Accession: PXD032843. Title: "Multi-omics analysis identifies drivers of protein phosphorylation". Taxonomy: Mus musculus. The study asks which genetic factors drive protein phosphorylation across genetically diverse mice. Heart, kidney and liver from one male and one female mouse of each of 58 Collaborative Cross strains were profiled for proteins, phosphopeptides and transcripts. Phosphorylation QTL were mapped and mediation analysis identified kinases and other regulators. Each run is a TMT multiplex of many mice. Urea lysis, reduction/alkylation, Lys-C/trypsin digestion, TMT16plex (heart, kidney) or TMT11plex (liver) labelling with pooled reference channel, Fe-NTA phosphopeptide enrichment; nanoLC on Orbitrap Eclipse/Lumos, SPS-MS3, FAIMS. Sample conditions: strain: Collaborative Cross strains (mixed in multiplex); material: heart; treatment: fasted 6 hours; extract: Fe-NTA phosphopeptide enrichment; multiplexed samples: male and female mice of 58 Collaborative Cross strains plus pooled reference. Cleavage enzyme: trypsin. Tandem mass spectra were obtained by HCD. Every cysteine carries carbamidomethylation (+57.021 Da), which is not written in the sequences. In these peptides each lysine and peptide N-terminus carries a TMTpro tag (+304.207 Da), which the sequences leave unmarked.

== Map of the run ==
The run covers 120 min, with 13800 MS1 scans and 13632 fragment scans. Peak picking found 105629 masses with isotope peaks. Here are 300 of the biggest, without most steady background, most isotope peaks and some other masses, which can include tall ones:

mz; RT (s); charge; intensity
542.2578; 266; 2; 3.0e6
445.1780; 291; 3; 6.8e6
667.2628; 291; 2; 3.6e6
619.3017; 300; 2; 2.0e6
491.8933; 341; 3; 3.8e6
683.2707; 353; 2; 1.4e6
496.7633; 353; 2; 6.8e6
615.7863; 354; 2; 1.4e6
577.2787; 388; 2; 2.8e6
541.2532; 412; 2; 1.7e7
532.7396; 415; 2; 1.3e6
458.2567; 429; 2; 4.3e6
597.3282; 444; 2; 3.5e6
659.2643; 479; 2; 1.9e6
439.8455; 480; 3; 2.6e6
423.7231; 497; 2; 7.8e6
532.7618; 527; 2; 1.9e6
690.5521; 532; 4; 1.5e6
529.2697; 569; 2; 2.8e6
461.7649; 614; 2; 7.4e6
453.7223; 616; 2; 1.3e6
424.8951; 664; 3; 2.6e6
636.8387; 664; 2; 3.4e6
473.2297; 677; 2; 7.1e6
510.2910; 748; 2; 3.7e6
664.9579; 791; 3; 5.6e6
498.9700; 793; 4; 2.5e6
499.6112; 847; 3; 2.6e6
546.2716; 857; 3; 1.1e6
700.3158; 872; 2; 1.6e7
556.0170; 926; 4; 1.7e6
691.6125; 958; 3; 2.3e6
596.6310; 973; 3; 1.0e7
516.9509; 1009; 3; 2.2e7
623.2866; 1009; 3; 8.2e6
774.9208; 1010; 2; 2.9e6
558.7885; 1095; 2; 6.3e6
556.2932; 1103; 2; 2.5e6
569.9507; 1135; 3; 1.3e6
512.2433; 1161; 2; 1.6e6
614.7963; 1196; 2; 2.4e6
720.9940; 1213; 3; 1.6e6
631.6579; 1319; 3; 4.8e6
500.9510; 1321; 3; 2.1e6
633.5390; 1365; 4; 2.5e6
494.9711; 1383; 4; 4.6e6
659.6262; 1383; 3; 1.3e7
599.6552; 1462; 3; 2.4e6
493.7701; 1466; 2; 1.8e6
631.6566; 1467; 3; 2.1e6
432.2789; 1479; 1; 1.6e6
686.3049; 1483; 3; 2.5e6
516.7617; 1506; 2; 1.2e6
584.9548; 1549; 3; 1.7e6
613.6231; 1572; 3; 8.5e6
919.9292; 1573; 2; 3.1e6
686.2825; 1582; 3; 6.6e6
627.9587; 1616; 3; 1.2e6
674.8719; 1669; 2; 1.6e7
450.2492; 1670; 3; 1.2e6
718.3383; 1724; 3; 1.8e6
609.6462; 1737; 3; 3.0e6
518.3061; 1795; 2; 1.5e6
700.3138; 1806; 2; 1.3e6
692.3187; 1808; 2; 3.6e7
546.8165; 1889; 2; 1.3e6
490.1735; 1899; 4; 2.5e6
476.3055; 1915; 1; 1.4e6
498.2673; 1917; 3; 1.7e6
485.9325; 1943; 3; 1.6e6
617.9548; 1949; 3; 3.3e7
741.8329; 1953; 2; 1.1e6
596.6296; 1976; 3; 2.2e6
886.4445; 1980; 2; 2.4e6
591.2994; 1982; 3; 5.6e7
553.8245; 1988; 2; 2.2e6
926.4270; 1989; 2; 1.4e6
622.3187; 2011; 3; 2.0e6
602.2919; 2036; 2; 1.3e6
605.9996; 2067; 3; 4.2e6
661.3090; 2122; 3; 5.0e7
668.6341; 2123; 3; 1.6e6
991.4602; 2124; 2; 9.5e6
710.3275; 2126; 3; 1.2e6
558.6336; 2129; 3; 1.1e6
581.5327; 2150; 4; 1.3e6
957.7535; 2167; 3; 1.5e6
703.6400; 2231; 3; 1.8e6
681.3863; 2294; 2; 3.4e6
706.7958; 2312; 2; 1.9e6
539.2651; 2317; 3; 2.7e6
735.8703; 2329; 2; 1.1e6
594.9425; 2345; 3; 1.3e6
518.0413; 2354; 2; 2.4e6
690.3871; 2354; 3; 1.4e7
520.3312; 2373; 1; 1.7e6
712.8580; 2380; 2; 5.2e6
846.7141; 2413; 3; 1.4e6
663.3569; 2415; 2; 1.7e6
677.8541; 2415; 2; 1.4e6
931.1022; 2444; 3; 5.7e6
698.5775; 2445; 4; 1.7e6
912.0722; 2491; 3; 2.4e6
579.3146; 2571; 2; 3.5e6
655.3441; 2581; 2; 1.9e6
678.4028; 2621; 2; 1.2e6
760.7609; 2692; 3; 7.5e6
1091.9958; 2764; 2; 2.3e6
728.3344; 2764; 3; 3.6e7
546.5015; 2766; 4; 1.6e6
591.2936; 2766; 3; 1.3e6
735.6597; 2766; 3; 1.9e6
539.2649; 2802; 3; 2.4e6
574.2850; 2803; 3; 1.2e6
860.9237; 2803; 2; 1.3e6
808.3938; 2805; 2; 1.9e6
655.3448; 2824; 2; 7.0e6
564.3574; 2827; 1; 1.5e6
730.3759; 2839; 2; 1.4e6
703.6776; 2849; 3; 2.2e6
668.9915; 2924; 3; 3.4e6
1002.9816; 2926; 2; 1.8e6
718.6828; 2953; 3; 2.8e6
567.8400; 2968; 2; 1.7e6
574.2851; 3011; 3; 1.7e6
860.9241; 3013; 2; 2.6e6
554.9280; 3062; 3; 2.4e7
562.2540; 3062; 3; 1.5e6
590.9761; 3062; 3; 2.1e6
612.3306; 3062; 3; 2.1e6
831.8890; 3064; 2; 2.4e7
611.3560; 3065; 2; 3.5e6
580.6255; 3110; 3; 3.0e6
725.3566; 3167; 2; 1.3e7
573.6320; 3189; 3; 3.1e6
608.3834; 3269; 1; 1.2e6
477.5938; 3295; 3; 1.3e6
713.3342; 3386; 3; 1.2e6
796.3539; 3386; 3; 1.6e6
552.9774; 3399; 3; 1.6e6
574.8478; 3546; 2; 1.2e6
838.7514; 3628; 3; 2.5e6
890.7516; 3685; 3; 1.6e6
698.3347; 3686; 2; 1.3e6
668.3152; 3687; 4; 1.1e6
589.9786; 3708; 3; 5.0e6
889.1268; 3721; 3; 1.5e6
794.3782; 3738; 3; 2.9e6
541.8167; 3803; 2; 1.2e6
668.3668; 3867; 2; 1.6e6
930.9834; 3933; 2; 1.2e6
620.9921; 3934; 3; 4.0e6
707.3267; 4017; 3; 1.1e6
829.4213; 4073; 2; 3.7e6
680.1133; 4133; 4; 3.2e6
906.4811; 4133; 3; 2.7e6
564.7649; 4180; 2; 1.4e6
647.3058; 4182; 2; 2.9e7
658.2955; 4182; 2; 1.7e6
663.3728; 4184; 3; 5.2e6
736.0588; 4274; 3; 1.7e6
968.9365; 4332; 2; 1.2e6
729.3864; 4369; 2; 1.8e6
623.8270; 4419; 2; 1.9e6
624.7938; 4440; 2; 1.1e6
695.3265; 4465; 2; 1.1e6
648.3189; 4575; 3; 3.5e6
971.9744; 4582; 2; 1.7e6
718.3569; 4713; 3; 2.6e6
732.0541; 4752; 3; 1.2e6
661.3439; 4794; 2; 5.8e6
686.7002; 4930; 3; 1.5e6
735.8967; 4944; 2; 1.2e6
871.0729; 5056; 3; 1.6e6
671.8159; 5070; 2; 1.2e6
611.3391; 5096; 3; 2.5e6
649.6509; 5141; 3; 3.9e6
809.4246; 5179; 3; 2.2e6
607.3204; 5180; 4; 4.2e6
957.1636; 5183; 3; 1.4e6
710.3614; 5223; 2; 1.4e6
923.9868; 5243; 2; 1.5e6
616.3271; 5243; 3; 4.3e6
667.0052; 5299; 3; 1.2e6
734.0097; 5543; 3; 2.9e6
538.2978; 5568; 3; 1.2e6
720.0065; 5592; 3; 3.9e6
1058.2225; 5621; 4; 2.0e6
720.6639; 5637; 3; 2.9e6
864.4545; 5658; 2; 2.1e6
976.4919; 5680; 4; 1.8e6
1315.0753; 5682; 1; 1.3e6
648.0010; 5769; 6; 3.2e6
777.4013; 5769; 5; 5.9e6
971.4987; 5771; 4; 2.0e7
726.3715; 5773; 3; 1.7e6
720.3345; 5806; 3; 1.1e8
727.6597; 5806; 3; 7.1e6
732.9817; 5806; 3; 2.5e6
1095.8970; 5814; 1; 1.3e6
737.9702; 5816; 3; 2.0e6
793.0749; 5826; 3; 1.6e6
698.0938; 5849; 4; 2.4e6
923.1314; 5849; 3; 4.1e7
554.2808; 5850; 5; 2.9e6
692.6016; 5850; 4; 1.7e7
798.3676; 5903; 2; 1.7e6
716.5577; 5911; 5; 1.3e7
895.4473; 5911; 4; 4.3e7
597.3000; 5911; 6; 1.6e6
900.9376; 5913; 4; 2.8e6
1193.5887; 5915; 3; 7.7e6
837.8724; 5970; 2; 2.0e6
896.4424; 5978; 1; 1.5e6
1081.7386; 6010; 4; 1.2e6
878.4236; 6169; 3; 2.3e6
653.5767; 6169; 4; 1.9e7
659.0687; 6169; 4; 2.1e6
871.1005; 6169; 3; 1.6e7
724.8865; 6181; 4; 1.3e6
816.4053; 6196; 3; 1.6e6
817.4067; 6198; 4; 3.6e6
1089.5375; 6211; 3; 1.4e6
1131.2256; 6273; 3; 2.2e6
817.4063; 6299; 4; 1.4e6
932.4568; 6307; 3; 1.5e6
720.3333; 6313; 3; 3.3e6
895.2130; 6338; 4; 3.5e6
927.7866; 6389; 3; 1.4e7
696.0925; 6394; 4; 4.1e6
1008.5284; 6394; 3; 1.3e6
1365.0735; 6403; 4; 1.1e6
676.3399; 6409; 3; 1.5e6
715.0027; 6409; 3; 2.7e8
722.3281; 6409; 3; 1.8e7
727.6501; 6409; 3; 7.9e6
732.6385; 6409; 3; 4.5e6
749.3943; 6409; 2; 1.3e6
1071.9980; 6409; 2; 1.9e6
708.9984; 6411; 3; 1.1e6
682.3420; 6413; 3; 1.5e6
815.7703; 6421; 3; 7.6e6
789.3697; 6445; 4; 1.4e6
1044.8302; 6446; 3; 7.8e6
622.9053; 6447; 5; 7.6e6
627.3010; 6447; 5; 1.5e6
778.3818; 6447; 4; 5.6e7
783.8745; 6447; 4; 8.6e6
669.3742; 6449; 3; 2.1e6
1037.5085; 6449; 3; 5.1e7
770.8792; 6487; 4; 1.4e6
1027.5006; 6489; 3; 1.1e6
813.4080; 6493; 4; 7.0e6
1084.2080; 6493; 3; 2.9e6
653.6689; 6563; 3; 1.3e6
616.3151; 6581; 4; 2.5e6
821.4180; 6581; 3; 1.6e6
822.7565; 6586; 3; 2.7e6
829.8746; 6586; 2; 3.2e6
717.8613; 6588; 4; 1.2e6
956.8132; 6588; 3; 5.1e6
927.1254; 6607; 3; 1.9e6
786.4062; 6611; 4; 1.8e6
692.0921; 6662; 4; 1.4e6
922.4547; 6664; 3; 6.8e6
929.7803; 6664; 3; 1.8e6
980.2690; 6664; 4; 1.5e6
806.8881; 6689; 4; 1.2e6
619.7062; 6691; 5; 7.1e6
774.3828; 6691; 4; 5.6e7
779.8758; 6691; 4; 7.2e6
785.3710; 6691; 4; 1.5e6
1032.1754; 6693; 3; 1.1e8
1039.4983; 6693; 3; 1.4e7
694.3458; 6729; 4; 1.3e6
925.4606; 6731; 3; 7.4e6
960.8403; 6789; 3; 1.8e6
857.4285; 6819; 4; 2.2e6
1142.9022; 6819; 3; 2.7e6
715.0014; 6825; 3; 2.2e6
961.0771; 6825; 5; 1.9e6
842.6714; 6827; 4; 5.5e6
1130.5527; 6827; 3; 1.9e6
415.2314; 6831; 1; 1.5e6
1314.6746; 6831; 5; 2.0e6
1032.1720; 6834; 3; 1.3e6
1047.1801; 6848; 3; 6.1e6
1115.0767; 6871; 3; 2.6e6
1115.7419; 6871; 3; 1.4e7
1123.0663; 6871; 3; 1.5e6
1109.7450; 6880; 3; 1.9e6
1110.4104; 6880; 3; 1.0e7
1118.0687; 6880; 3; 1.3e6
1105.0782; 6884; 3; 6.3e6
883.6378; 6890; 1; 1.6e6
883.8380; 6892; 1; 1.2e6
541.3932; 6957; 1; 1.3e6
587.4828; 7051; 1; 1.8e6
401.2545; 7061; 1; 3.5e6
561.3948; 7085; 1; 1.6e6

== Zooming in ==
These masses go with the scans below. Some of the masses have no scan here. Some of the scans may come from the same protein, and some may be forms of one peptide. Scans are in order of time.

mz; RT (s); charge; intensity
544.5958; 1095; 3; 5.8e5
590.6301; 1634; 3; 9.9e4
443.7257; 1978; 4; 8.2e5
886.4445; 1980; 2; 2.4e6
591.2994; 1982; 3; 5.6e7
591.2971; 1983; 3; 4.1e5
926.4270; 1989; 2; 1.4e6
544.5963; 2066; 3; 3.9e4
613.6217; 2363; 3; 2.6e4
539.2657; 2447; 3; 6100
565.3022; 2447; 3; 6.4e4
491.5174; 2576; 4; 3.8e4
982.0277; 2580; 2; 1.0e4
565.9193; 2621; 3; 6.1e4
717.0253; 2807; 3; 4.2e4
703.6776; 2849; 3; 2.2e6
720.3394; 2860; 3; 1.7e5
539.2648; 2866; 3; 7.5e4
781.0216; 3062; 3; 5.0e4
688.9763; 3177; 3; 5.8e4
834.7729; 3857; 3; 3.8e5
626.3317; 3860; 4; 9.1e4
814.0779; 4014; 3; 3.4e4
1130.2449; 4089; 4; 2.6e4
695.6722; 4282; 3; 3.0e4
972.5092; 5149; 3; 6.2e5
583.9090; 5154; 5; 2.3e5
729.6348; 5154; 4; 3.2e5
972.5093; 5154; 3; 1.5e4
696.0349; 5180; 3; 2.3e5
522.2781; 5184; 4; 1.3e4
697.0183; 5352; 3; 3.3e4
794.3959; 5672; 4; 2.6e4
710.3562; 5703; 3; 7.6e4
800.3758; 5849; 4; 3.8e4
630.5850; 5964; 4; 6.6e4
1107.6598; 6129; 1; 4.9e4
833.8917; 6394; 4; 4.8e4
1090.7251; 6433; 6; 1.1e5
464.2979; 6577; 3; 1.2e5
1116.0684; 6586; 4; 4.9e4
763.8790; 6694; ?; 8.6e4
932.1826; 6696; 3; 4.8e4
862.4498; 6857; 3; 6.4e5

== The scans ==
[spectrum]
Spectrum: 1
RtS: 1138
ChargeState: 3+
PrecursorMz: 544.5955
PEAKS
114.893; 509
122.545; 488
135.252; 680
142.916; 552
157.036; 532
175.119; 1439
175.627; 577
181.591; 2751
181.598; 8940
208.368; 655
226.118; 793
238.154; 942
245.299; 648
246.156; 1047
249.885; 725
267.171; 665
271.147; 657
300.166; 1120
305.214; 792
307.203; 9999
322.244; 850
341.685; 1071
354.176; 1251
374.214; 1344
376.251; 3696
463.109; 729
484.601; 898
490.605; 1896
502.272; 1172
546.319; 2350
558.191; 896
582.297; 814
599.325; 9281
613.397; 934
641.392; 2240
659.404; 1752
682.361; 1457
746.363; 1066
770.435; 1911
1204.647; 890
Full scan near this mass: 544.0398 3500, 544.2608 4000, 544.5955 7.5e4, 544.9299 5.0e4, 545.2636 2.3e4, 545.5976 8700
Peaks accounted for:
| m/z | ion |
|---|---|
| 175.119 | y1 |
| 246.156 | y2 |
| 374.214 | y3 |
| 502.272 | y4 |
| 599.325 | y5 |
| 300.166 | y5^2 |
| 746.363 | y6 |
| 376.251 | b1 |
| 582.297 | y5-17 |
| 682.361 | y6-64 |
| 546.319 | b3-98 |
| 659.404 | b4-98 |
| 354.176 | int(PQQ) |
| 305.214 | cleaved tag |
Assignment: AST[+79.9663]IEM[+15.9949]PQQAR (toss-up) or AS[+79.9663]TIEM[+15.9949]PQQAR (toss-up)
Same sequence; the site is what is uncertain.
Protein: Phospholamban (Pln, P61014)

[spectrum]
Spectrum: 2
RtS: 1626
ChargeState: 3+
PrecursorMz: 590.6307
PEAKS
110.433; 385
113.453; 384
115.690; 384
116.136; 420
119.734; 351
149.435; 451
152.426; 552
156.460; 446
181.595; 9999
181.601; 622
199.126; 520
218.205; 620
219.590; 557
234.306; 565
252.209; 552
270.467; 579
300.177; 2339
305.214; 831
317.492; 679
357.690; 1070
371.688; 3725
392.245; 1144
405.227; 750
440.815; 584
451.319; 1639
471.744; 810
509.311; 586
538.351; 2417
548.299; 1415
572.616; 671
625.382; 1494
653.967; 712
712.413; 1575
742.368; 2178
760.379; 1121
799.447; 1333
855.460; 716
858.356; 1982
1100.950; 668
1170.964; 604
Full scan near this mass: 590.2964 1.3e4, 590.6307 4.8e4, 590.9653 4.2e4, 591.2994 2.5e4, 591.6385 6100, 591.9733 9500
Peaks accounted for:
| m/z | ion |
|---|---|
| 451.319 | y1 |
| 538.351 | y2 |
| 625.382 | y3 |
| 712.413 | y4 |
| 799.447 | y5 |
| 392.245 | b1 |
| 858.356 | b5 |
| 548.299 | b3-98 |
| 760.379 | b5-98 |
| 305.214 | cleaved tag |
Assignment: SSS[+79.9663]PDLSSSSK (likely) or SS[+79.9663]SPDLSSSSK (long shot)
Same sequence; the site is what is uncertain.
Protein: Protein furry homolog (Fry, E9Q8I9)

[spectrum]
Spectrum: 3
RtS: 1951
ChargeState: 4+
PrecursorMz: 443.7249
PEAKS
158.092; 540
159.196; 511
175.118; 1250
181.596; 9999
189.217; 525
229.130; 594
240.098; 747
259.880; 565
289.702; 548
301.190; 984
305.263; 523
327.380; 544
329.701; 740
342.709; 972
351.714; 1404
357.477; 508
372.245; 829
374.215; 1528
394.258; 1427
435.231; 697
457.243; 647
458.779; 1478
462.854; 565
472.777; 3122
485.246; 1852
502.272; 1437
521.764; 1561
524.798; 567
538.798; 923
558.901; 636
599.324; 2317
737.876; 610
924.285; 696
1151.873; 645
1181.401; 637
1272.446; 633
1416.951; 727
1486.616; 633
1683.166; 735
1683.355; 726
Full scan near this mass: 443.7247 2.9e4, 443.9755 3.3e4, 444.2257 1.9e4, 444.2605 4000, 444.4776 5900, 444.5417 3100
Peaks accounted for:
| m/z | ion |
|---|---|
| 175.118 | y1 |
| 374.215 | y3 |
| 502.272 | y4 |
| 599.324 | y5 |
| 457.243 | b5^2 |
| 521.764 | b6^2 |
| 158.092 | y1-17 |
| 229.130 | y2-17 |
| 485.246 | y4-17 |
| 301.190 | b3-98^2 |
| 351.714 | b4-98^2 |
| 472.777 | b6-98^2 |
Assignment: RAS[+79.9663]TIEMPQQAR (very likely) or RAST[+79.9663]IEMPQQAR (long shot)
Same sequence; the site is what is uncertain.
Protein: Phospholamban (Pln, P61014)

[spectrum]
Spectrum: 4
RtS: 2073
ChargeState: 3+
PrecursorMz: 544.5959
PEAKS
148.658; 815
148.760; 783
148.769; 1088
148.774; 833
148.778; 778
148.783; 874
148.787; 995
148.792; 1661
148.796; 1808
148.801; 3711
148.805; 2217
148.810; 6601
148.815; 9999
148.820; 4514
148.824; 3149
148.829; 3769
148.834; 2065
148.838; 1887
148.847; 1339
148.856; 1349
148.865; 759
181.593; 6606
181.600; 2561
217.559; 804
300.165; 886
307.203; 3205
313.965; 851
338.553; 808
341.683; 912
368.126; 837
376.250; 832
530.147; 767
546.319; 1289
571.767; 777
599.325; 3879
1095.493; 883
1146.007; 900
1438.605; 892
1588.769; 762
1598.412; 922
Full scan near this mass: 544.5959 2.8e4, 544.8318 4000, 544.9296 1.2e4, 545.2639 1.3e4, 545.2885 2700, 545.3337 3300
Peaks accounted for:
| m/z | ion |
|---|---|
| 599.325 | y5 |
| 300.165 | y5^2 |
| 376.250 | b1 |
| 546.319 | b3-98 |
Assignment: AST[+79.9663]IEM[+15.9949]PQQAR (toss-up) or AS[+79.9663]TIEM[+15.9949]PQQAR (toss-up)
Same sequence; the site is what is uncertain.
Protein: Phospholamban (Pln, P61014)

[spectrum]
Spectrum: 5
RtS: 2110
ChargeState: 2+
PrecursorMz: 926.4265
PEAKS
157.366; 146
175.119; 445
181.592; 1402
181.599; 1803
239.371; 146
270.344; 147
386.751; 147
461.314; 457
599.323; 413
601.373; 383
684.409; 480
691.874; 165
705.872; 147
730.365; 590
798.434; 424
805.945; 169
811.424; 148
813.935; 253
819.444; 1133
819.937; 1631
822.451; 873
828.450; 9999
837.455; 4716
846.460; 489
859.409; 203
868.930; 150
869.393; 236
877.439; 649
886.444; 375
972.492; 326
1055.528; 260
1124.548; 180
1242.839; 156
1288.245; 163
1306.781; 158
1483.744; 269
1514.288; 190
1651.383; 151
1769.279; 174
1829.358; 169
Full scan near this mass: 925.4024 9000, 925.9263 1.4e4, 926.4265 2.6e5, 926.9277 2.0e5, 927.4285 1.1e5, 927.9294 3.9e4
Peaks accounted for:
| m/z | ion |
|---|---|
| 175.119 | y1 |
| 599.323 | y5 |
| 730.365 | y6 |
| 859.409 | y7 |
| 972.492 | y8 |
| 461.314 | b1 |
| 1055.528 | y9-98 |
| 601.373 | b3-98 |
| 877.439 | prec-98^2 |
Assignment: RAS[+79.9663]T[+79.9663]IEMPQQAR (very likely)
Protein: Phospholamban (Pln, P61014)

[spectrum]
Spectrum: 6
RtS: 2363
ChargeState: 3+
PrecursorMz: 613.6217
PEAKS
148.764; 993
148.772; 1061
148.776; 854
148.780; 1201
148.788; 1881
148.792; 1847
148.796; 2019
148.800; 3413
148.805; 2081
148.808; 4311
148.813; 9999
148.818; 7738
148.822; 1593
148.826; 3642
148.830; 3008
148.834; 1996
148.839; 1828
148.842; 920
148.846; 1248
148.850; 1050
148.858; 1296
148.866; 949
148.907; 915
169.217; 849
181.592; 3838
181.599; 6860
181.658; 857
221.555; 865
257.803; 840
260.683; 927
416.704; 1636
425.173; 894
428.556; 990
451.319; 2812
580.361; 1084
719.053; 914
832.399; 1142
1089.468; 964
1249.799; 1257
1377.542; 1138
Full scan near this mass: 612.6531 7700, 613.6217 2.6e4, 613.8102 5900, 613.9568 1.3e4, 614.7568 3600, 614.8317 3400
Peaks accounted for: nothing assigned
Assignment: not identified

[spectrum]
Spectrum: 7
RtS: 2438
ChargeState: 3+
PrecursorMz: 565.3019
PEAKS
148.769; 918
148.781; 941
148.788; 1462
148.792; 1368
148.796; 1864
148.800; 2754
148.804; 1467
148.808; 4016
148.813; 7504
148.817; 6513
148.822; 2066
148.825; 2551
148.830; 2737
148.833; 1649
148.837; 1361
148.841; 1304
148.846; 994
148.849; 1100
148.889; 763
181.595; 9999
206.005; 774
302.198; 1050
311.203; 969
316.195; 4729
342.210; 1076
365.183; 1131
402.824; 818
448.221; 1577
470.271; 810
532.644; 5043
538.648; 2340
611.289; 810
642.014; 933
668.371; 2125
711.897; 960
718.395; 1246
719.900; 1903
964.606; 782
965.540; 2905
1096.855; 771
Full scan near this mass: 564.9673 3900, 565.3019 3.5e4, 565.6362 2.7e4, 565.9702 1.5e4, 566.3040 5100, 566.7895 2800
Peaks accounted for:
| m/z | ion |
|---|---|
| 470.271 | y4 |
| 668.371 | y6 |
| 965.540 | y9 |
| 365.183 | b3^2 |
| 611.289 | b2-17 |
| 316.195 | b3-98^2 |
| 448.221 | b5-18^2 |
| 532.644 | prec-98^3 |
Assignment: S[+79.9663]RTPSLPTPPTR (toss-up) or SRT[+79.9663]PSLPTPPTR (long shot)
Same sequence; the site is what is uncertain.
Protein: Microtubule-associated protein tau (Mapt, P10637)

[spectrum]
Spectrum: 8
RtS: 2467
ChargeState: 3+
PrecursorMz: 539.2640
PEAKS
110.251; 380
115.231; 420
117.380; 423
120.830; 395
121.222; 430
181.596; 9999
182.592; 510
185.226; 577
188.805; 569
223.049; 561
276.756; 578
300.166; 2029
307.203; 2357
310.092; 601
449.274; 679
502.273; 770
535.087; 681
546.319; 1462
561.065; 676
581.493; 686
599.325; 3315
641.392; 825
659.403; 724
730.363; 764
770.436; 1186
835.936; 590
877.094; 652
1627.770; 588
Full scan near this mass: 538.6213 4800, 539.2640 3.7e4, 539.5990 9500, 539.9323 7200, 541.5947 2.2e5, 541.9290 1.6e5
Peaks accounted for:
| m/z | ion |
|---|---|
| 502.273 | y4 |
| 599.325 | y5 |
| 300.166 | y5^2 |
| 730.363 | y6 |
| 546.319 | b3-98 |
| 659.403 | b4-98 |
Assignment: AS[+79.9663]TIEMPQQAR (toss-up) or AST[+79.9663]IEMPQQAR (toss-up)
Same sequence; the site is what is uncertain.
Protein: Phospholamban (Pln, P61014)

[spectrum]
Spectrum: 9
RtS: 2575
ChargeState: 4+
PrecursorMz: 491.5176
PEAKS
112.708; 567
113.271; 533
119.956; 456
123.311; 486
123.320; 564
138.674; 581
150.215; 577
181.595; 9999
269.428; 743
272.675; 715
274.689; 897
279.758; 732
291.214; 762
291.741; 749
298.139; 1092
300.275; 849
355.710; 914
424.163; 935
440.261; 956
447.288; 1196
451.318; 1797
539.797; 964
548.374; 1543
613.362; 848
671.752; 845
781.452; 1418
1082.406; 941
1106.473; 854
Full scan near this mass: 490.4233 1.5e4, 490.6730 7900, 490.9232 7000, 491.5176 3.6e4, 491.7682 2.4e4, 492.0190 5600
Peaks accounted for:
| m/z | ion |
|---|---|
| 451.318 | y1 |
| 548.374 | y2 |
| 274.689 | y2^2 |
| 447.288 | b2 |
| 613.362 | b4-98 |
| 781.452 | b6-98 |
| 298.139 | int(PAE) |
Assignment: AAPS[+79.9663]PAPAEPAAPK (very likely)
Protein: BAG family molecular chaperone regulator 3 (Bag3, Q9JLV1)

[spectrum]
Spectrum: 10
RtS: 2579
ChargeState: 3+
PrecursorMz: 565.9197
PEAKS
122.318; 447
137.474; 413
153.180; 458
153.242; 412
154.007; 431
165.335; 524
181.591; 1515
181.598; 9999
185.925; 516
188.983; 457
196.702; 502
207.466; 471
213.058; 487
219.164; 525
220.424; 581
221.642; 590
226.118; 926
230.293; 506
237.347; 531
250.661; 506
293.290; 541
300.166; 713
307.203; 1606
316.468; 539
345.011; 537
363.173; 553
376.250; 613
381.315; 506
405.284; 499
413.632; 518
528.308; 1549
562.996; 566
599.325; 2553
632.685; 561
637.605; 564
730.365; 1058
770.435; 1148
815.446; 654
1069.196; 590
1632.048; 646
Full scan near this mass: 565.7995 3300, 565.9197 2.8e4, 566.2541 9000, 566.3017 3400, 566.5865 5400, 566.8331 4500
Peaks accounted for:
| m/z | ion |
|---|---|
| 599.325 | y5 |
| 300.166 | y5^2 |
| 730.365 | y6 |
| 376.250 | b1 |
Assignment: AS[+79.9663]T[+79.9663]IEMPQQAR (very likely)
Protein: Phospholamban (Pln, P61014)

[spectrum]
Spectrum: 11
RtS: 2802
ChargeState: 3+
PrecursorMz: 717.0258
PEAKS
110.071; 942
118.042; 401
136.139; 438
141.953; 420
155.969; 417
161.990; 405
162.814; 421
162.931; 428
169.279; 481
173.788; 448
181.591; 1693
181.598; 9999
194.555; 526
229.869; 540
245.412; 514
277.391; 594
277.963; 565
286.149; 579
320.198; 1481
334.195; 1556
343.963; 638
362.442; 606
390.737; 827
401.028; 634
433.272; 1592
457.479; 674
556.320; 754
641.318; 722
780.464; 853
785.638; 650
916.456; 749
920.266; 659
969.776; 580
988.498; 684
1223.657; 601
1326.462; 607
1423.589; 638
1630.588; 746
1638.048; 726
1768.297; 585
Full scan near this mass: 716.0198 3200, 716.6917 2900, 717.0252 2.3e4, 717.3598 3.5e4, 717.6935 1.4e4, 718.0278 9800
Peaks accounted for:
| m/z | ion |
|---|---|
| 556.320 | y5 |
| 433.272 | b1 |
| 334.195 | b3^2 |
| 780.464 | b4 |
| 390.737 | b4^2 |
| 286.149 | y2-17 |
| 916.456 | y8-98 |
| 110.071 | imm. H |
Assignment: QPHLFHAYS[+79.9663]QPGVQR (likely) or QPHLFHAY[+79.9663]SQPGVQR (long shot)
Same sequence; the site is what is uncertain.
Protein: BAG family molecular chaperone regulator 3 (Bag3, Q9JLV1)

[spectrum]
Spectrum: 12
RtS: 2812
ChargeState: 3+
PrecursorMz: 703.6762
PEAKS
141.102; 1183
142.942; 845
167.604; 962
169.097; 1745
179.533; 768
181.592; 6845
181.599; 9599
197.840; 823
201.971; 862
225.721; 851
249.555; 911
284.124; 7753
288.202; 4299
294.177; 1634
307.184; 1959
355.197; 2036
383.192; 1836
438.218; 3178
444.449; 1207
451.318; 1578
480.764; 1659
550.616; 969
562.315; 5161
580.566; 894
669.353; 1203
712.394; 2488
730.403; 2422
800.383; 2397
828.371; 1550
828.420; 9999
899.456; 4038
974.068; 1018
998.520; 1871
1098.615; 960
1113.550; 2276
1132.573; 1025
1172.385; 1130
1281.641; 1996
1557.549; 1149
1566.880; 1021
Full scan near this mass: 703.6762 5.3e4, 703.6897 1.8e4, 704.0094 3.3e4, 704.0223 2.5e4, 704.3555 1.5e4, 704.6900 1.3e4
Peaks accounted for:
| m/z | ion |
|---|---|
| 288.202 | y2 |
| 828.420 | y7 |
| 899.456 | y8 |
| 998.520 | y9 |
| 1113.550 | y10 |
| 1281.641 | y12 |
| 562.315 | b3-98 |
| 730.403 | b5-98 |
| 284.124 | int(PAD) |
| 383.192 | int(PADV) |
Assignment: STS[+79.9663]PAPADVAPAQEDLR (likely) or ST[+79.9663]SPAPADVAPAQEDLR (long shot) or S[+79.9663]TSPAPADVAPAQEDLR (long shot)
Same sequence; the site is what is uncertain.
Protein: Ras GTPase-activating protein-binding protein 1 (G3bp1, P97855)

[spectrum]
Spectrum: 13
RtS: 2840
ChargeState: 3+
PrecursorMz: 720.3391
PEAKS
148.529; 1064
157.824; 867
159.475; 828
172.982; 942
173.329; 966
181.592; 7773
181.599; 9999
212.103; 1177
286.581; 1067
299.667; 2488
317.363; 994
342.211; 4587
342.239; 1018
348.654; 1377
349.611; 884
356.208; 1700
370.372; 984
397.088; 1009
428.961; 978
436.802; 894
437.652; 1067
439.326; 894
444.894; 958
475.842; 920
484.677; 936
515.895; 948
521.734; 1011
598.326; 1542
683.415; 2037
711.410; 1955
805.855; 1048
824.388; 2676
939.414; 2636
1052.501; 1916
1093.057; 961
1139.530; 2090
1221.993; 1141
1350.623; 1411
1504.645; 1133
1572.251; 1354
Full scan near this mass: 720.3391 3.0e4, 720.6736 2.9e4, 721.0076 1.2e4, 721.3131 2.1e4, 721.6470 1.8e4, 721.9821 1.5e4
Peaks accounted for:
| m/z | ion |
|---|---|
| 824.388 | y7 |
| 939.414 | y8 |
| 1052.501 | y9 |
| 1139.530 | y10 |
| 1350.623 | y12 |
| 348.654 | b3^2 |
| 598.326 | b3-98 |
| 299.667 | b3-98^2 |
| 711.410 | b4-98 |
| 356.208 | b4-98^2 |
Assignment: S[+79.9663]HSLPNSLDYAQASER (likely) or SHS[+79.9663]LPNSLDYAQASER (long shot)
Same sequence; the site is what is uncertain.
Protein: Regulator of microtubule dynamics protein 3 (Rmdn3, Q3UJU9)

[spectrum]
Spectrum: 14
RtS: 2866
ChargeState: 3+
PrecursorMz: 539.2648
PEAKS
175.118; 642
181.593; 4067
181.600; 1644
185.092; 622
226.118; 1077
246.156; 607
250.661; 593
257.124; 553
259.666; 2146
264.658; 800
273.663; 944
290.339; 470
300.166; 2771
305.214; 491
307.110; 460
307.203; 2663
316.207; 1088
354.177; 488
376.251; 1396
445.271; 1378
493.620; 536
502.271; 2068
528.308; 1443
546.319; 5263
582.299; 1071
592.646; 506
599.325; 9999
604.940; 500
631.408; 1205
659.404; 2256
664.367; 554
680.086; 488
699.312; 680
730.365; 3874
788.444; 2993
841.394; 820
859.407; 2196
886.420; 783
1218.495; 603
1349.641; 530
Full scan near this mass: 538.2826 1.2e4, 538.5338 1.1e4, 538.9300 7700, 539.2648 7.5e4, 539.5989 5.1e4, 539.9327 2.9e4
Compared with scan 10, this peptide measures about 79.96 Da lighter. The peaks in common include scan 10's b1, y5, y5^2 and y6.
Peaks accounted for:
| m/z | ion |
|---|---|
| 175.118 | y1 |
| 246.156 | y2 |
| 502.271 | y4 |
| 599.325 | y5 |
| 300.166 | y5^2 |
| 730.365 | y6 |
| 859.407 | y7 |
| 376.251 | b1 |
| 886.420 | b5 |
| 582.299 | y5-17 |
| 841.394 | y7-18 |
| 445.271 | b2-98 |
| 546.319 | b3-98 |
| 659.404 | b4-98 |
| 788.444 | b5-98 |
| 226.118 | int(PQ) |
| 257.124 | int(QQ) |
| 354.177 | int(PQQ) |
| 305.214 | cleaved tag |
Assignment: AS[+79.9663]TIEMPQQAR (very likely) or AST[+79.9663]IEMPQQAR (long shot)
Same sequence; the site is what is uncertain.
Protein: Phospholamban (Pln, P61014)

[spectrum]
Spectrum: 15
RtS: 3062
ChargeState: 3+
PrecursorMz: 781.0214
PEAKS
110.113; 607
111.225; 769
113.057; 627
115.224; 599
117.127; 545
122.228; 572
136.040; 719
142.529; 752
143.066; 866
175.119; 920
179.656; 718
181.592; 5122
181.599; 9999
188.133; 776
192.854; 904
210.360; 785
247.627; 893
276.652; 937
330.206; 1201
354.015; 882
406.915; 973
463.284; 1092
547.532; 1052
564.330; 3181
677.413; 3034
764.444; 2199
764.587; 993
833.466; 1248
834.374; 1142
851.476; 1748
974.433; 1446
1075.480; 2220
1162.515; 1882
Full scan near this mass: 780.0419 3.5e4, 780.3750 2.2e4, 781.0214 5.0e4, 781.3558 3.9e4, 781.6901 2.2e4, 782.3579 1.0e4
Peaks accounted for:
| m/z | ion |
|---|---|
| 175.119 | y1 |
| 834.374 | y7 |
| 463.284 | b2 |
| 564.330 | b3 |
| 677.413 | b4 |
| 764.444 | b5 |
| 851.476 | b6 |
| 974.433 | y9-98 |
| 1075.480 | y10-98 |
| 1162.515 | y11-98 |
| 833.466 | b6-18 |
Assignment: SATLSSTESTAS[+79.9663]GMQDEVR (very likely)
Protein: A-kinase anchor protein 12 (Akap12, Q9WTQ5)

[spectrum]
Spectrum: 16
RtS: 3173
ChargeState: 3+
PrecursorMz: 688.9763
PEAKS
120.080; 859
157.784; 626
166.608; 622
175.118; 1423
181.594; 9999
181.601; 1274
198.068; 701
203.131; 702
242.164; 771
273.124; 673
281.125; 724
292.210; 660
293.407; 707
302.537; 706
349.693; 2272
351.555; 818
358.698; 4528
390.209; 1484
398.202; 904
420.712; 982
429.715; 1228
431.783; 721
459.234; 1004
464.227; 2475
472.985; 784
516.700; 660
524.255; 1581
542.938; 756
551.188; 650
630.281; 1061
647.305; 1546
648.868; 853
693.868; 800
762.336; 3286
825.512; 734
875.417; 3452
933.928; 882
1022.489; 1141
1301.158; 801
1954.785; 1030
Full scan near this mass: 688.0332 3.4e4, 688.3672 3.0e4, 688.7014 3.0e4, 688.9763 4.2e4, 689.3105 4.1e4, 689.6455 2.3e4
Peaks accounted for:
| m/z | ion |
|---|---|
| 175.118 | y1 |
| 390.209 | y3 |
| 647.305 | y5 |
| 762.336 | y6 |
| 875.417 | y7 |
| 1022.489 | y8 |
| 630.281 | y5-17 |
| 120.080 | imm. F |
Assignment: GSES[+79.9663]PNSFLDQESQR (likely) or GS[+79.9663]ESPNSFLDQESQR (long shot)
Same sequence; the site is what is uncertain.
Protein: Connector enhancer of kinase suppressor of ras 3 (Cnksr3, Q8BMA3)

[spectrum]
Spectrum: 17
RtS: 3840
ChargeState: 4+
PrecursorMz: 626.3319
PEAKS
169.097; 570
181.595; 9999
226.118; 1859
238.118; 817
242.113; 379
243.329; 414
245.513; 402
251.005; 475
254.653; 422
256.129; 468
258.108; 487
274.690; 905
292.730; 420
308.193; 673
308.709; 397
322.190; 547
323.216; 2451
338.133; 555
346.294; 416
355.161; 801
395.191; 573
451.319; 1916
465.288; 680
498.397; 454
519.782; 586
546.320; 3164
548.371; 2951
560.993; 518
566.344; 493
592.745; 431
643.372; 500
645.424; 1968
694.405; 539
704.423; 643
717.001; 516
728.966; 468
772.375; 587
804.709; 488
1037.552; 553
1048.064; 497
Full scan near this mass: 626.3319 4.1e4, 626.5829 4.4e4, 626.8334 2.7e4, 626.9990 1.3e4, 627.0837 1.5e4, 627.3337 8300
Peaks accounted for:
| m/z | ion |
|---|---|
| 451.319 | y1 |
| 548.371 | y2 |
| 274.690 | y2^2 |
| 645.424 | y3 |
| 323.216 | y3^2 |
| 546.320 | b3-98 |
| 643.372 | b4-98 |
| 1037.552 | b8-98 |
| 238.118 | int(PAS-18) |
| 256.129 | int(PAS) |
| 355.161 | int(PQE) |
| 395.191 | int(PPAE) |
Assignment: SAT[+79.9663]PPPAEPASLPQEPPK (likely) or S[+79.9663]ATPPPAEPASLPQEPPK (long shot)
Same sequence; the site is what is uncertain.
Protein: Ras GTPase-activating protein-binding protein 2 (G3bp2, Q3U931)

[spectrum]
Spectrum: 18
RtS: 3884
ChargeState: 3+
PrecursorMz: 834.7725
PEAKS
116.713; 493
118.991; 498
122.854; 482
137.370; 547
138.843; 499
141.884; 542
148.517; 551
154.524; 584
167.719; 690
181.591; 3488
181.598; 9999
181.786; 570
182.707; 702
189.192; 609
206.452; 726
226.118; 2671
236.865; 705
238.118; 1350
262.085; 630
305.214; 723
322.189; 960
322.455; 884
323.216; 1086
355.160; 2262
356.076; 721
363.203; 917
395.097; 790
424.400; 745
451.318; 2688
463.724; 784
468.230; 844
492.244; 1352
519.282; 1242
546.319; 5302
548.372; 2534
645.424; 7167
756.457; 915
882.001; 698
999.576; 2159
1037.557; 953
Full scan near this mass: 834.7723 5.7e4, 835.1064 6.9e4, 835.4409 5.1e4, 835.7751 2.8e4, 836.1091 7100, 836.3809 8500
Peaks accounted for:
| m/z | ion |
|---|---|
| 451.318 | y1 |
| 548.372 | y2 |
| 645.424 | y3 |
| 323.216 | y3^2 |
| 999.576 | y6 |
| 756.457 | y4-18 |
| 546.319 | b3-98 |
| 1037.557 | b8-98 |
| 355.160 | int(PQE) |
| 363.203 | int(PPPA) |
| 492.244 | int(PPPAE) |
| 305.214 | cleaved tag |
Assignment: SAT[+79.9663]PPPAEPASLPQEPPK (likely) or S[+79.9663]ATPPPAEPASLPQEPPK (long shot)
Same sequence; the site is what is uncertain.
Protein: Ras GTPase-activating protein-binding protein 2 (G3bp2, Q3U931)

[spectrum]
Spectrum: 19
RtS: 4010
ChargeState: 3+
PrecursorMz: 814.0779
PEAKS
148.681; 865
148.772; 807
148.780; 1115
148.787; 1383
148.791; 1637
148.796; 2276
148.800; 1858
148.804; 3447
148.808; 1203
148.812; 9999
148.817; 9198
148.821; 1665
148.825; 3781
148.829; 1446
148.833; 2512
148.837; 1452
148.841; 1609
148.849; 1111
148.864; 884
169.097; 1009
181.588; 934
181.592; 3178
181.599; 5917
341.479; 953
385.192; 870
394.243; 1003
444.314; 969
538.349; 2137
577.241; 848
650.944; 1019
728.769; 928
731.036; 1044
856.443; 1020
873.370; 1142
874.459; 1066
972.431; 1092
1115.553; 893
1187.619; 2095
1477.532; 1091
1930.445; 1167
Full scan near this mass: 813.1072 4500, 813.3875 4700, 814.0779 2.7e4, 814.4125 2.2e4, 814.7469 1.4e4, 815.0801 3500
Peaks accounted for:
| m/z | ion |
|---|---|
| 538.349 | y2 |
| 1187.619 | y8 |
| 873.370 | b5 |
| 972.431 | b6 |
| 874.459 | b6-98 |
Assignment: SS[+79.9663]DQAVPAIPTSNSYSK (toss-up) or S[+79.9663]SDQAVPAIPTSNSYSK (long shot)
Same sequence; the site is what is uncertain.
Protein: Serine/threonine-protein kinase MARK2 (Mark2, Q05512)

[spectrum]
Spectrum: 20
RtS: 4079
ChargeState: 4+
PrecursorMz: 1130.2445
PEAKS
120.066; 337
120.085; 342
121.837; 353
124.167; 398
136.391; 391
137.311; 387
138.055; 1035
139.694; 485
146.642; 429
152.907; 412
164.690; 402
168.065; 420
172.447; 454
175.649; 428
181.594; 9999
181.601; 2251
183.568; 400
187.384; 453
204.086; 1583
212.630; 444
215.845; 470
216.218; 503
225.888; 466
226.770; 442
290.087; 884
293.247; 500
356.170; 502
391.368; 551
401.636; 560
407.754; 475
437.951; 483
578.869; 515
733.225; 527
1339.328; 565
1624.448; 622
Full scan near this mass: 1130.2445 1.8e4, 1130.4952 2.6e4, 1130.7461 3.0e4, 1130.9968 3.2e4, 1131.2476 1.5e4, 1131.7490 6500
Peaks accounted for: nothing assigned
Assignment: unknown

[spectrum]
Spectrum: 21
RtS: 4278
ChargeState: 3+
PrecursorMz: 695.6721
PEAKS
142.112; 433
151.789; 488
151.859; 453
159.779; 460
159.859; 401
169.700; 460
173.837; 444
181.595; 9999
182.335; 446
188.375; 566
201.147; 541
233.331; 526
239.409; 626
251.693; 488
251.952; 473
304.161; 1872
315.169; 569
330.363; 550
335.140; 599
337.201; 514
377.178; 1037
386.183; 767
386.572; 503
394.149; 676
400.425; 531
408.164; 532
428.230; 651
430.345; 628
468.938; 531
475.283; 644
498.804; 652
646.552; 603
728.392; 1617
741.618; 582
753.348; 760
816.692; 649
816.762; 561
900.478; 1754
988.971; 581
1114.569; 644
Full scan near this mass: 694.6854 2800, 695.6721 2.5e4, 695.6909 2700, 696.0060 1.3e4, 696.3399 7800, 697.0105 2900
Peaks accounted for:
| m/z | ion |
|---|---|
| 304.161 | y2 |
| 728.392 | y6 |
| 900.478 | y8 |
| 1114.569 | y10 |
| 475.283 | b2-98 |
| 753.348 | b4-18 |
Assignment: ST[+79.9663]PTAEDVTAPLVDER (toss-up) or S[+79.9663]TPTAEDVTAPLVDER (long shot)
Same sequence; the site is what is uncertain.
Protein: Microtubule-associated protein tau (Mapt, P10637)

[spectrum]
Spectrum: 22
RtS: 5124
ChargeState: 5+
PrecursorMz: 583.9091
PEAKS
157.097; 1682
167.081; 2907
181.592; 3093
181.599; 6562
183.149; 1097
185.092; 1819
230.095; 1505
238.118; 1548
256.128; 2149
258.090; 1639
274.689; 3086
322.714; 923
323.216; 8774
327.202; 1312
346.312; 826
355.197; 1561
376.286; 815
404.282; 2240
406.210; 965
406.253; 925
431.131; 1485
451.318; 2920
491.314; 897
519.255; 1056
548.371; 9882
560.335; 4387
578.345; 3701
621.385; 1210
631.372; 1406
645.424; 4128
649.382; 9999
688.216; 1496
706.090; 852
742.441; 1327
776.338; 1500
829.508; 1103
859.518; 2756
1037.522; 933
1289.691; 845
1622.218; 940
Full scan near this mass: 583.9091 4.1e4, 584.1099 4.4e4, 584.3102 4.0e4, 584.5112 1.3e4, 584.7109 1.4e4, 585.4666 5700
Peaks accounted for:
| m/z | ion |
|---|---|
| 451.318 | y1 |
| 548.371 | y2 |
| 274.689 | y2^2 |
| 645.424 | y3 |
| 323.216 | y3^2 |
| 829.508 | y5 |
| 404.282 | b1 |
| 491.314 | b2 |
| 578.345 | b3 |
| 649.382 | b4 |
| 859.518 | b6 |
| 406.253 | y5-18^2 |
| 560.335 | b3-18 |
| 631.372 | b4-18 |
| 376.286 | a1 |
| 621.385 | a4 |
| 157.097 | int(PS-28) |
| 167.081 | int(PS-18) |
| 185.092 | int(PS) |
| 230.095 | int(PC-28) |
| 238.118 | int(SAP-18) |
| 256.128 | int(SAP) |
| 258.090 | int(PC) |
| 355.197 | int(PSAV) |
Assignment: VSSAPIPCPS[+79.9663]PSPAPSAVPSPPK (toss-up) or VSSAPIPCPSPS[+79.9663]PAPSAVPSPPK (long shot) or VSSAPIPCPSPSPAPS[+79.9663]AVPSPPK (long shot)
Same sequence; the site is what is uncertain.
Protein: BAG family molecular chaperone regulator 3 (Bag3, Q9JLV1)

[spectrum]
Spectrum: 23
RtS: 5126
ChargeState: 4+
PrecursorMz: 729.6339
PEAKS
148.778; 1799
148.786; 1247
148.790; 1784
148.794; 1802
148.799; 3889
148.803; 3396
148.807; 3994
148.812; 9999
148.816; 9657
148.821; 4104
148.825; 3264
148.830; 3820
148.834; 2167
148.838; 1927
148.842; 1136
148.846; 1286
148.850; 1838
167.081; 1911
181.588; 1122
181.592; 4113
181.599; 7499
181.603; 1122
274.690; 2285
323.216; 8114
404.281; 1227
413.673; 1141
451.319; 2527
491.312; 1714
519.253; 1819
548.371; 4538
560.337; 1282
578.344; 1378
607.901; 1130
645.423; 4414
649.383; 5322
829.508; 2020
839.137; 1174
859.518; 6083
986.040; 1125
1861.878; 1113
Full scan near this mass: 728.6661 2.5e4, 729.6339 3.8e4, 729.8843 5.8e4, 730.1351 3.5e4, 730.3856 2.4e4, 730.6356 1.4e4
Peaks accounted for:
| m/z | ion |
|---|---|
| 451.319 | y1 |
| 548.371 | y2 |
| 274.690 | y2^2 |
| 645.423 | y3 |
| 323.216 | y3^2 |
| 829.508 | y5 |
| 404.281 | b1 |
| 491.312 | b2 |
| 578.344 | b3 |
| 649.383 | b4 |
| 859.518 | b6 |
| 560.337 | b3-18 |
Assignment: VSSAPIPCPS[+79.9663]PSPAPSAVPSPPK (toss-up) or VSSAPIPCPSPS[+79.9663]PAPSAVPSPPK (long shot) or VSSAPIPCPSPSPAPS[+79.9663]AVPSPPK (long shot)
Same sequence; the site is what is uncertain.
Protein: BAG family molecular chaperone regulator 3 (Bag3, Q9JLV1)

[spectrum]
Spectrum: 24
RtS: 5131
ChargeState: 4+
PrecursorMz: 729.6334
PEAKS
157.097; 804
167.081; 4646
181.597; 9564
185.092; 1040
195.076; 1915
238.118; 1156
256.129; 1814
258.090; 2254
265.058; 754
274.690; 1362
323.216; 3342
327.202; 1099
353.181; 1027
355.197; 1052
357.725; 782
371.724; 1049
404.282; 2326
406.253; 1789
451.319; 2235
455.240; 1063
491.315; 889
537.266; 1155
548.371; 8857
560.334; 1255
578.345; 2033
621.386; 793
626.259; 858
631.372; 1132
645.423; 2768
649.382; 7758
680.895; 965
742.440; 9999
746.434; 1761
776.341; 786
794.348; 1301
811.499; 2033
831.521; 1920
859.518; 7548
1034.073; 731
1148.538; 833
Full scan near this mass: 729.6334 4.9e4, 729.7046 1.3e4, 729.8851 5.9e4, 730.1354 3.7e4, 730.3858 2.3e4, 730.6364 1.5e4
Peaks accounted for:
| m/z | ion |
|---|---|
| 451.319 | y1 |
| 548.371 | y2 |
| 274.690 | y2^2 |
| 645.423 | y3 |
| 323.216 | y3^2 |
| 455.240 | y5^2 |
| 404.282 | b1 |
| 491.315 | b2 |
| 578.345 | b3 |
| 649.382 | b4 |
| 746.434 | b5 |
| 859.518 | b6 |
| 357.725 | y4-98^2 |
| 811.499 | y5-98 |
| 406.253 | y5-98^2 |
| 560.334 | b3-18 |
| 631.372 | b4-18 |
| 621.386 | a4 |
| 831.521 | a6 |
| 157.097 | int(PS-28) |
| 167.081 | int(PS-18) |
| 185.092 | int(PS) |
| 238.118 | int(SAP-18) |
| 256.129 | int(SAP) |
| 258.090 | int(PC) |
| 265.058 | int(PS[+79.9663]) |
| 353.181 | int(PSPA) |
| 355.197 | int(PSAV) |
| 537.266 | int(PSPSPA) |
| 626.259 | int(PCPSPS) |
Assignment: VSSAPIPCPSPSPAPSAVPS[+79.9663]PPK (near certain)
Protein: BAG family molecular chaperone regulator 3 (Bag3, Q9JLV1)

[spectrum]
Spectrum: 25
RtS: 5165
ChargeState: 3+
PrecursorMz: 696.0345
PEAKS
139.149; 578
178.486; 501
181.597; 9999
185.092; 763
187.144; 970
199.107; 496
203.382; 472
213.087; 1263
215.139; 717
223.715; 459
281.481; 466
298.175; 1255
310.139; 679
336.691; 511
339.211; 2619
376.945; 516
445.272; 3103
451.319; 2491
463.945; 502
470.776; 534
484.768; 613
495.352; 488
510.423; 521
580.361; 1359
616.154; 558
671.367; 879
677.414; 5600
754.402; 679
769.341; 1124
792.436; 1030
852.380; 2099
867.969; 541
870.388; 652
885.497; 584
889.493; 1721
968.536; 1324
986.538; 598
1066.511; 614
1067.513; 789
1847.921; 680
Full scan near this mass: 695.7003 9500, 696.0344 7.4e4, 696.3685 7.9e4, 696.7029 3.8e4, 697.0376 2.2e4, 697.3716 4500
Peaks accounted for:
| m/z | ion |
|---|---|
| 451.319 | y1 |
| 580.361 | y2 |
| 677.414 | y3 |
| 339.211 | y3^2 |
| 792.436 | y4 |
| 889.493 | y5 |
| 769.341 | b4 |
| 870.388 | b5 |
| 445.272 | b2-98 |
| 671.367 | b4-98 |
| 852.380 | b5-18 |
| 885.497 | b6-98 |
| 986.538 | b7-98 |
| 1066.511 | b7-18 |
| 185.092 | int(PD-28) |
| 187.144 | int(TL-28) |
| 213.087 | int(PD) |
| 215.139 | int(TL) |
| 310.139 | int(PDP) |
| 1067.513 | b7-18+i |
Assignment: S[+79.9663]APETLTLPDPEK (near certain)
Protein: Cytoplasmic phosphatidylinositol transfer protein 1 (Pitpnc1, Q8K4R4)

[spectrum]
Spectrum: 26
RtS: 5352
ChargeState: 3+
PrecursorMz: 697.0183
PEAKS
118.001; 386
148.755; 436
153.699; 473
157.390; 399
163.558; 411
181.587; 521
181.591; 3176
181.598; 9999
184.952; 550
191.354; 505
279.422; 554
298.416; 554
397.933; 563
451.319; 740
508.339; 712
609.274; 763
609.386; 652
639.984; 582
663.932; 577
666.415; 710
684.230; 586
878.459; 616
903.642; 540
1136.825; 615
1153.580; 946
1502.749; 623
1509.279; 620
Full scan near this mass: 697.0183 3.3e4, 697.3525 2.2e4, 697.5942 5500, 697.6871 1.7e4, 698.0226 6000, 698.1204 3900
Peaks accounted for:
| m/z | ion |
|---|---|
| 451.319 | y1 |
| 508.339 | y2 |
| 609.386 | y3 |
| 666.415 | b3 |
Assignment: LTFDSSFS[+79.9663]PNTGK (toss-up) or LTFDS[+79.9663]SFSPNTGK (long shot) or LTFDSS[+79.9663]FSPNTGK (long shot)
Same sequence; the site is what is uncertain.
Protein: Non-selective voltage-gated ion channel VDAC1 (Vdac1, Q60932)

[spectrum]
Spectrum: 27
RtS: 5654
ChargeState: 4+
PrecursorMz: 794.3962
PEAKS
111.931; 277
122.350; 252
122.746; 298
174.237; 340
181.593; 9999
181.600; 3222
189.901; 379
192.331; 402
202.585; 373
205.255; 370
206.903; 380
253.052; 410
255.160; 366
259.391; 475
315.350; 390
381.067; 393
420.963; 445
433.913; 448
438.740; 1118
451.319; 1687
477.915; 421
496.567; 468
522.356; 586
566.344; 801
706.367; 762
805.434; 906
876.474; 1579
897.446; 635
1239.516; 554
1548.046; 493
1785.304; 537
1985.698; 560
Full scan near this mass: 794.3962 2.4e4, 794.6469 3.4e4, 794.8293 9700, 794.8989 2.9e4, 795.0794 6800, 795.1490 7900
Peaks accounted for:
| m/z | ion |
|---|---|
| 451.319 | y1 |
| 566.344 | y2 |
| 897.446 | y5 |
| 706.367 | b4 |
| 805.434 | b5 |
| 876.474 | b6 |
Assignment: TQDGVALEIQPLNS[+79.9663]QEGLDSEDK (very likely)
Protein: Plasma membrane calcium-transporting ATPase 4 (Atp2b4, Q6Q477)

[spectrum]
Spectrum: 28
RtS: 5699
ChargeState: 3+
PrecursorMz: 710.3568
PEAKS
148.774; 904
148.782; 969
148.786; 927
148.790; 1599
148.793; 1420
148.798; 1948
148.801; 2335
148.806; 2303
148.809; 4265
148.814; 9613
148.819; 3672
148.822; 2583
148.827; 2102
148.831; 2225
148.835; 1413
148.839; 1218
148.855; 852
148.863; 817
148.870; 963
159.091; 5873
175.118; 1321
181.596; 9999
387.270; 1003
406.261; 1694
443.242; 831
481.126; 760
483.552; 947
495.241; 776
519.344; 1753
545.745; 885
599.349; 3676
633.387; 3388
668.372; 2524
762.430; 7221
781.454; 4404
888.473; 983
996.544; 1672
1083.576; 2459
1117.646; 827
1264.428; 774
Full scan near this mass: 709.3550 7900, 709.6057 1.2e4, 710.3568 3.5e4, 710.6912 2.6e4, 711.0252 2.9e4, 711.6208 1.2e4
Peaks accounted for:
| m/z | ion |
|---|---|
| 175.118 | y1 |
| 387.270 | y3 |
| 599.349 | y5 |
| 406.261 | b1 |
| 519.344 | b2 |
| 633.387 | b3 |
| 762.430 | b4 |
| 668.372 | y6-98 |
| 781.454 | y7-98 |
| 495.241 | y8-18^2 |
| 996.544 | y9-98 |
| 1083.576 | y10-98 |
| 159.091 | imm. W |
Assignment: TLNEWSSQIS[+79.9663]PDLVR (near certain)
Protein: Glutamate--cysteine ligase regulatory subunit (Gclm, O09172)

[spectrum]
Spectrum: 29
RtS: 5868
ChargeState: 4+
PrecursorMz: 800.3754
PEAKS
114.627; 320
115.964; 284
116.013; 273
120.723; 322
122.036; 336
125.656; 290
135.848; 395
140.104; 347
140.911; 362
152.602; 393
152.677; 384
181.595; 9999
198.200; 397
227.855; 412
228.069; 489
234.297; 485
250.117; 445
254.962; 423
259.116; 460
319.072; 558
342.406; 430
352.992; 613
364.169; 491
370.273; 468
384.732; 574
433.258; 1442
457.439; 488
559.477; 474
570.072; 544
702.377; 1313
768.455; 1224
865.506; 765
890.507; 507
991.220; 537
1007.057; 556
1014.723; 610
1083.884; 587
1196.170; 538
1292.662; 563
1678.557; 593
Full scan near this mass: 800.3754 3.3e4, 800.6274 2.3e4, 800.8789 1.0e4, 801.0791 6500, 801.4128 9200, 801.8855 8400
Peaks accounted for: nothing assigned
Assignment: unidentified

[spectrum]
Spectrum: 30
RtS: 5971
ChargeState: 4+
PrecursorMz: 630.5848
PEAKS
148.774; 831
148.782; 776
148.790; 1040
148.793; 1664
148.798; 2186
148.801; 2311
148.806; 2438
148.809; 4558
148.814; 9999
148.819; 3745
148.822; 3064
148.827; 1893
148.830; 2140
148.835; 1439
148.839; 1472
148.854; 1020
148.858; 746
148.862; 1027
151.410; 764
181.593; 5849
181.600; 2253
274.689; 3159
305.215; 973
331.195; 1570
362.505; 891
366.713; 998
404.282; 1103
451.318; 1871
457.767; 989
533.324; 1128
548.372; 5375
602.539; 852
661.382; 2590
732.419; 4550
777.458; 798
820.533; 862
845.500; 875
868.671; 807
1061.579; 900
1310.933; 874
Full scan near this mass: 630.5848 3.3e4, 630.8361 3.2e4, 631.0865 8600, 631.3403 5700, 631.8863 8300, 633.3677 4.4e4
Peaks accounted for:
| m/z | ion |
|---|---|
| 451.318 | y1 |
| 548.372 | y2 |
| 274.689 | y2^2 |
| 404.282 | b1 |
| 533.324 | b2 |
| 661.382 | b3 |
| 732.419 | b4 |
| 845.500 | b5 |
| 1061.579 | b7 |
| 305.215 | cleaved tag |
Assignment: VEQALSEVASSLQS[+79.9663]SAPK (long shot) or VEQALSEVASSLQSS[+79.9663]APK (long shot) or VEQALS[+79.9663]EVASSLQSSAPK (long shot) or VEQALSEVAS[+79.9663]SLQSSAPK (long shot)
Same sequence; the site is what is uncertain.
Protein: Tetratricopeptide repeat protein 7B (Ttc7b, E9Q6P5), if the peptide is right

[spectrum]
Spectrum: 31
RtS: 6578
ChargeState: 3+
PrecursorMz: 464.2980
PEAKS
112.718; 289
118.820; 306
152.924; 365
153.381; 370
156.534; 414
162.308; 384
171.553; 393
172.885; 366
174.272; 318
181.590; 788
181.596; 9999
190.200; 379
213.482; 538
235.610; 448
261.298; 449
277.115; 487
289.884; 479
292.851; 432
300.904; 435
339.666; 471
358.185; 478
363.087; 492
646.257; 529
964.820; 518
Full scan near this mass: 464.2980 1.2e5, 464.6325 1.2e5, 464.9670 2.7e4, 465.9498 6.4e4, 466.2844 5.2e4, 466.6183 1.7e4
Peaks accounted for: nothing assigned
Assignment: unknown

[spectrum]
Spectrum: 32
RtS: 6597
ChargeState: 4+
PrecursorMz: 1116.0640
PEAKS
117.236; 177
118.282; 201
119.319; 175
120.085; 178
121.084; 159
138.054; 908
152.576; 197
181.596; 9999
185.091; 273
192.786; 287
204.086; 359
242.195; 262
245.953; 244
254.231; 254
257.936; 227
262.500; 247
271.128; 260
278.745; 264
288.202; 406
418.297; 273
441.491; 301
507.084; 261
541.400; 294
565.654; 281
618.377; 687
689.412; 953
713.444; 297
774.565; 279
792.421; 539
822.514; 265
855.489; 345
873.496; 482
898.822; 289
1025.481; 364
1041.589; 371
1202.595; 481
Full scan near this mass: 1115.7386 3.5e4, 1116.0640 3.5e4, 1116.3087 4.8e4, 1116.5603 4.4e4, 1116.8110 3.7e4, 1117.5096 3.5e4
Peaks accounted for:
| m/z | ion |
|---|---|
| 288.202 | y2 |
| 792.421 | y6 |
| 418.297 | b1 |
| 618.377 | b3 |
| 689.412 | b4 |
| 873.496 | b6 |
| 1041.589 | b8 |
| 1202.595 | y22-17^2 |
| 855.489 | b6-18 |
Assignment: LAEAPSPAPTPS[+79.9663]PTPLEDFGLQTSASPGRLSPDFVEELR (long shot) or LAEAPSPAPTPSPTPLEDFGLQTSASPGRLS[+79.9663]PDFVEELR (long shot) or LAEAPSPAPTPSPTPLEDFGLQTSAS[+79.9663]PGRLSPDFVEELR (long shot) or LAEAPSPAPT[+79.9663]PSPTPLEDFGLQTSASPGRLSPDFVEELR (long shot)
Same sequence; the site is what is uncertain.
Protein: a variant or close relative of Protein scribble homolog (Scrib, Q80U72), if the peptide is right

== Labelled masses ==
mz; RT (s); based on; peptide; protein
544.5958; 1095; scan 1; AST[+79.9663]IEM[+15.9949]PQQAR (site uncertain); Pln
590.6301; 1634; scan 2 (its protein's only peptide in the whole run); SSS[+79.9663]PDLSSSSK (site uncertain); Fry (rests on one peptide)
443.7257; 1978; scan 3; RAS[+79.9663]TIEMPQQAR (site uncertain); Pln
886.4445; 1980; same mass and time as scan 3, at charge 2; RAS[+79.9663]TIEMPQQAR (site uncertain); Pln
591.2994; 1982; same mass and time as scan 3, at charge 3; RAS[+79.9663]TIEMPQQAR (site uncertain); Pln
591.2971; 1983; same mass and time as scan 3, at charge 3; RAS[+79.9663]TIEMPQQAR (site uncertain); Pln
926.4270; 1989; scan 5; RAS[+79.9663]T[+79.9663]IEMPQQAR; Pln
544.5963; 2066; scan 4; AST[+79.9663]IEM[+15.9949]PQQAR (site uncertain); Pln
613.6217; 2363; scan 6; not assigned; -
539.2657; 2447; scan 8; AS[+79.9663]TIEMPQQAR (site uncertain); Pln
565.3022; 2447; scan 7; S[+79.9663]RTPSLPTPPTR (site uncertain); Mapt
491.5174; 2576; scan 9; AAPS[+79.9663]PAPAEPAAPK; Bag3
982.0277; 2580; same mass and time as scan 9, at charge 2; AAPS[+79.9663]PAPAEPAAPK; Bag3
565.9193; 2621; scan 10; AS[+79.9663]T[+79.9663]IEMPQQAR; Pln
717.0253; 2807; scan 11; QPHLFHAYS[+79.9663]QPGVQR (site uncertain); Bag3
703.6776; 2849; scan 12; STS[+79.9663]PAPADVAPAQEDLR (site uncertain); G3bp1
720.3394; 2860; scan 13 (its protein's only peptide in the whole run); S[+79.9663]HSLPNSLDYAQASER (site uncertain); Rmdn3 (rests on one peptide)
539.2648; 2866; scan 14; AS[+79.9663]TIEMPQQAR (site uncertain); Pln
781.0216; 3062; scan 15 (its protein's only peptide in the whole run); SATLSSTESTAS[+79.9663]GMQDEVR; Akap12 (rests on one peptide)
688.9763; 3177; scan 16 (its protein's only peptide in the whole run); GSES[+79.9663]PNSFLDQESQR (site uncertain); Cnksr3 (rests on one peptide)
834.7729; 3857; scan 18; SAT[+79.9663]PPPAEPASLPQEPPK (site uncertain); G3bp2
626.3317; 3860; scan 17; SAT[+79.9663]PPPAEPASLPQEPPK (site uncertain); G3bp2
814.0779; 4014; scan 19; SS[+79.9663]DQAVPAIPTSNSYSK (site uncertain); Mark2
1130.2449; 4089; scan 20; not assigned; -
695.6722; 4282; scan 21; ST[+79.9663]PTAEDVTAPLVDER (site uncertain); Mapt
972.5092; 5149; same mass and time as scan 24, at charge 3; VSSAPIPCPSPSPAPSAVPS[+79.9663]PPK; Bag3
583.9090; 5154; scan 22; VSSAPIPCPS[+79.9663]PSPAPSAVPSPPK (site uncertain); Bag3
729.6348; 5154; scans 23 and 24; VSSAPIPCPSPSPAPSAVPS[+79.9663]PPK; Bag3
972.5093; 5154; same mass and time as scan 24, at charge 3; VSSAPIPCPSPSPAPSAVPS[+79.9663]PPK; Bag3
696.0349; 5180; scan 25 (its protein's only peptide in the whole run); S[+79.9663]APETLTLPDPEK; Pitpnc1 (rests on one peptide)
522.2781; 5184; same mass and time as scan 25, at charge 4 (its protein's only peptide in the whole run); S[+79.9663]APETLTLPDPEK; Pitpnc1 (rests on one peptide)
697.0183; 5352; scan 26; LTFDSSFS[+79.9663]PNTGK (site uncertain); Vdac1
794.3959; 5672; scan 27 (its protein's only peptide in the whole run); TQDGVALEIQPLNS[+79.9663]QEGLDSEDK; Atp2b4 (rests on one peptide)
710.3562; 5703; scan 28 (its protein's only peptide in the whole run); TLNEWSSQIS[+79.9663]PDLVR; Gclm (rests on one peptide)
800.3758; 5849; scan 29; not assigned; -
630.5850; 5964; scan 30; VEQALSEVASSLQS[+79.9663]SAPK (only a guess); Ttc7b, if the peptide is right
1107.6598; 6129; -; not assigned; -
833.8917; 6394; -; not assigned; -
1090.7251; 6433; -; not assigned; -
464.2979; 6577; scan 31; not assigned; -
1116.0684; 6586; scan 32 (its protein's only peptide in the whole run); LAEAPSPAPTPS[+79.9663]PTPLEDFGLQTSASPGRLSPDFVEELR (only a guess); a variant or close relative of Scrib, if the peptide is right (rests on one peptide)
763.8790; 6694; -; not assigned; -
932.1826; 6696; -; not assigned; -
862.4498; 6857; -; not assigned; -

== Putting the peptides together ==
- Scans 1, 3, 4, 5, 8, 10 and 14: 2 peptides of Phospholamban (Pln, P61014). These scans cover residues 14-25 of its 52 residues.
- Scans 7 and 21: 2 peptides of Microtubule-associated protein tau (Mapt, P10637). These scans cover residues 57-72 and 502-513 of its 733 residues.
- Scans 9, 11, 22, 23 and 24: 3 peptides of BAG family molecular chaperone regulator 3 (Bag3, Q9JLV1). These scans cover residues 109-123, 371-393 and 401-414 of its 577 residues.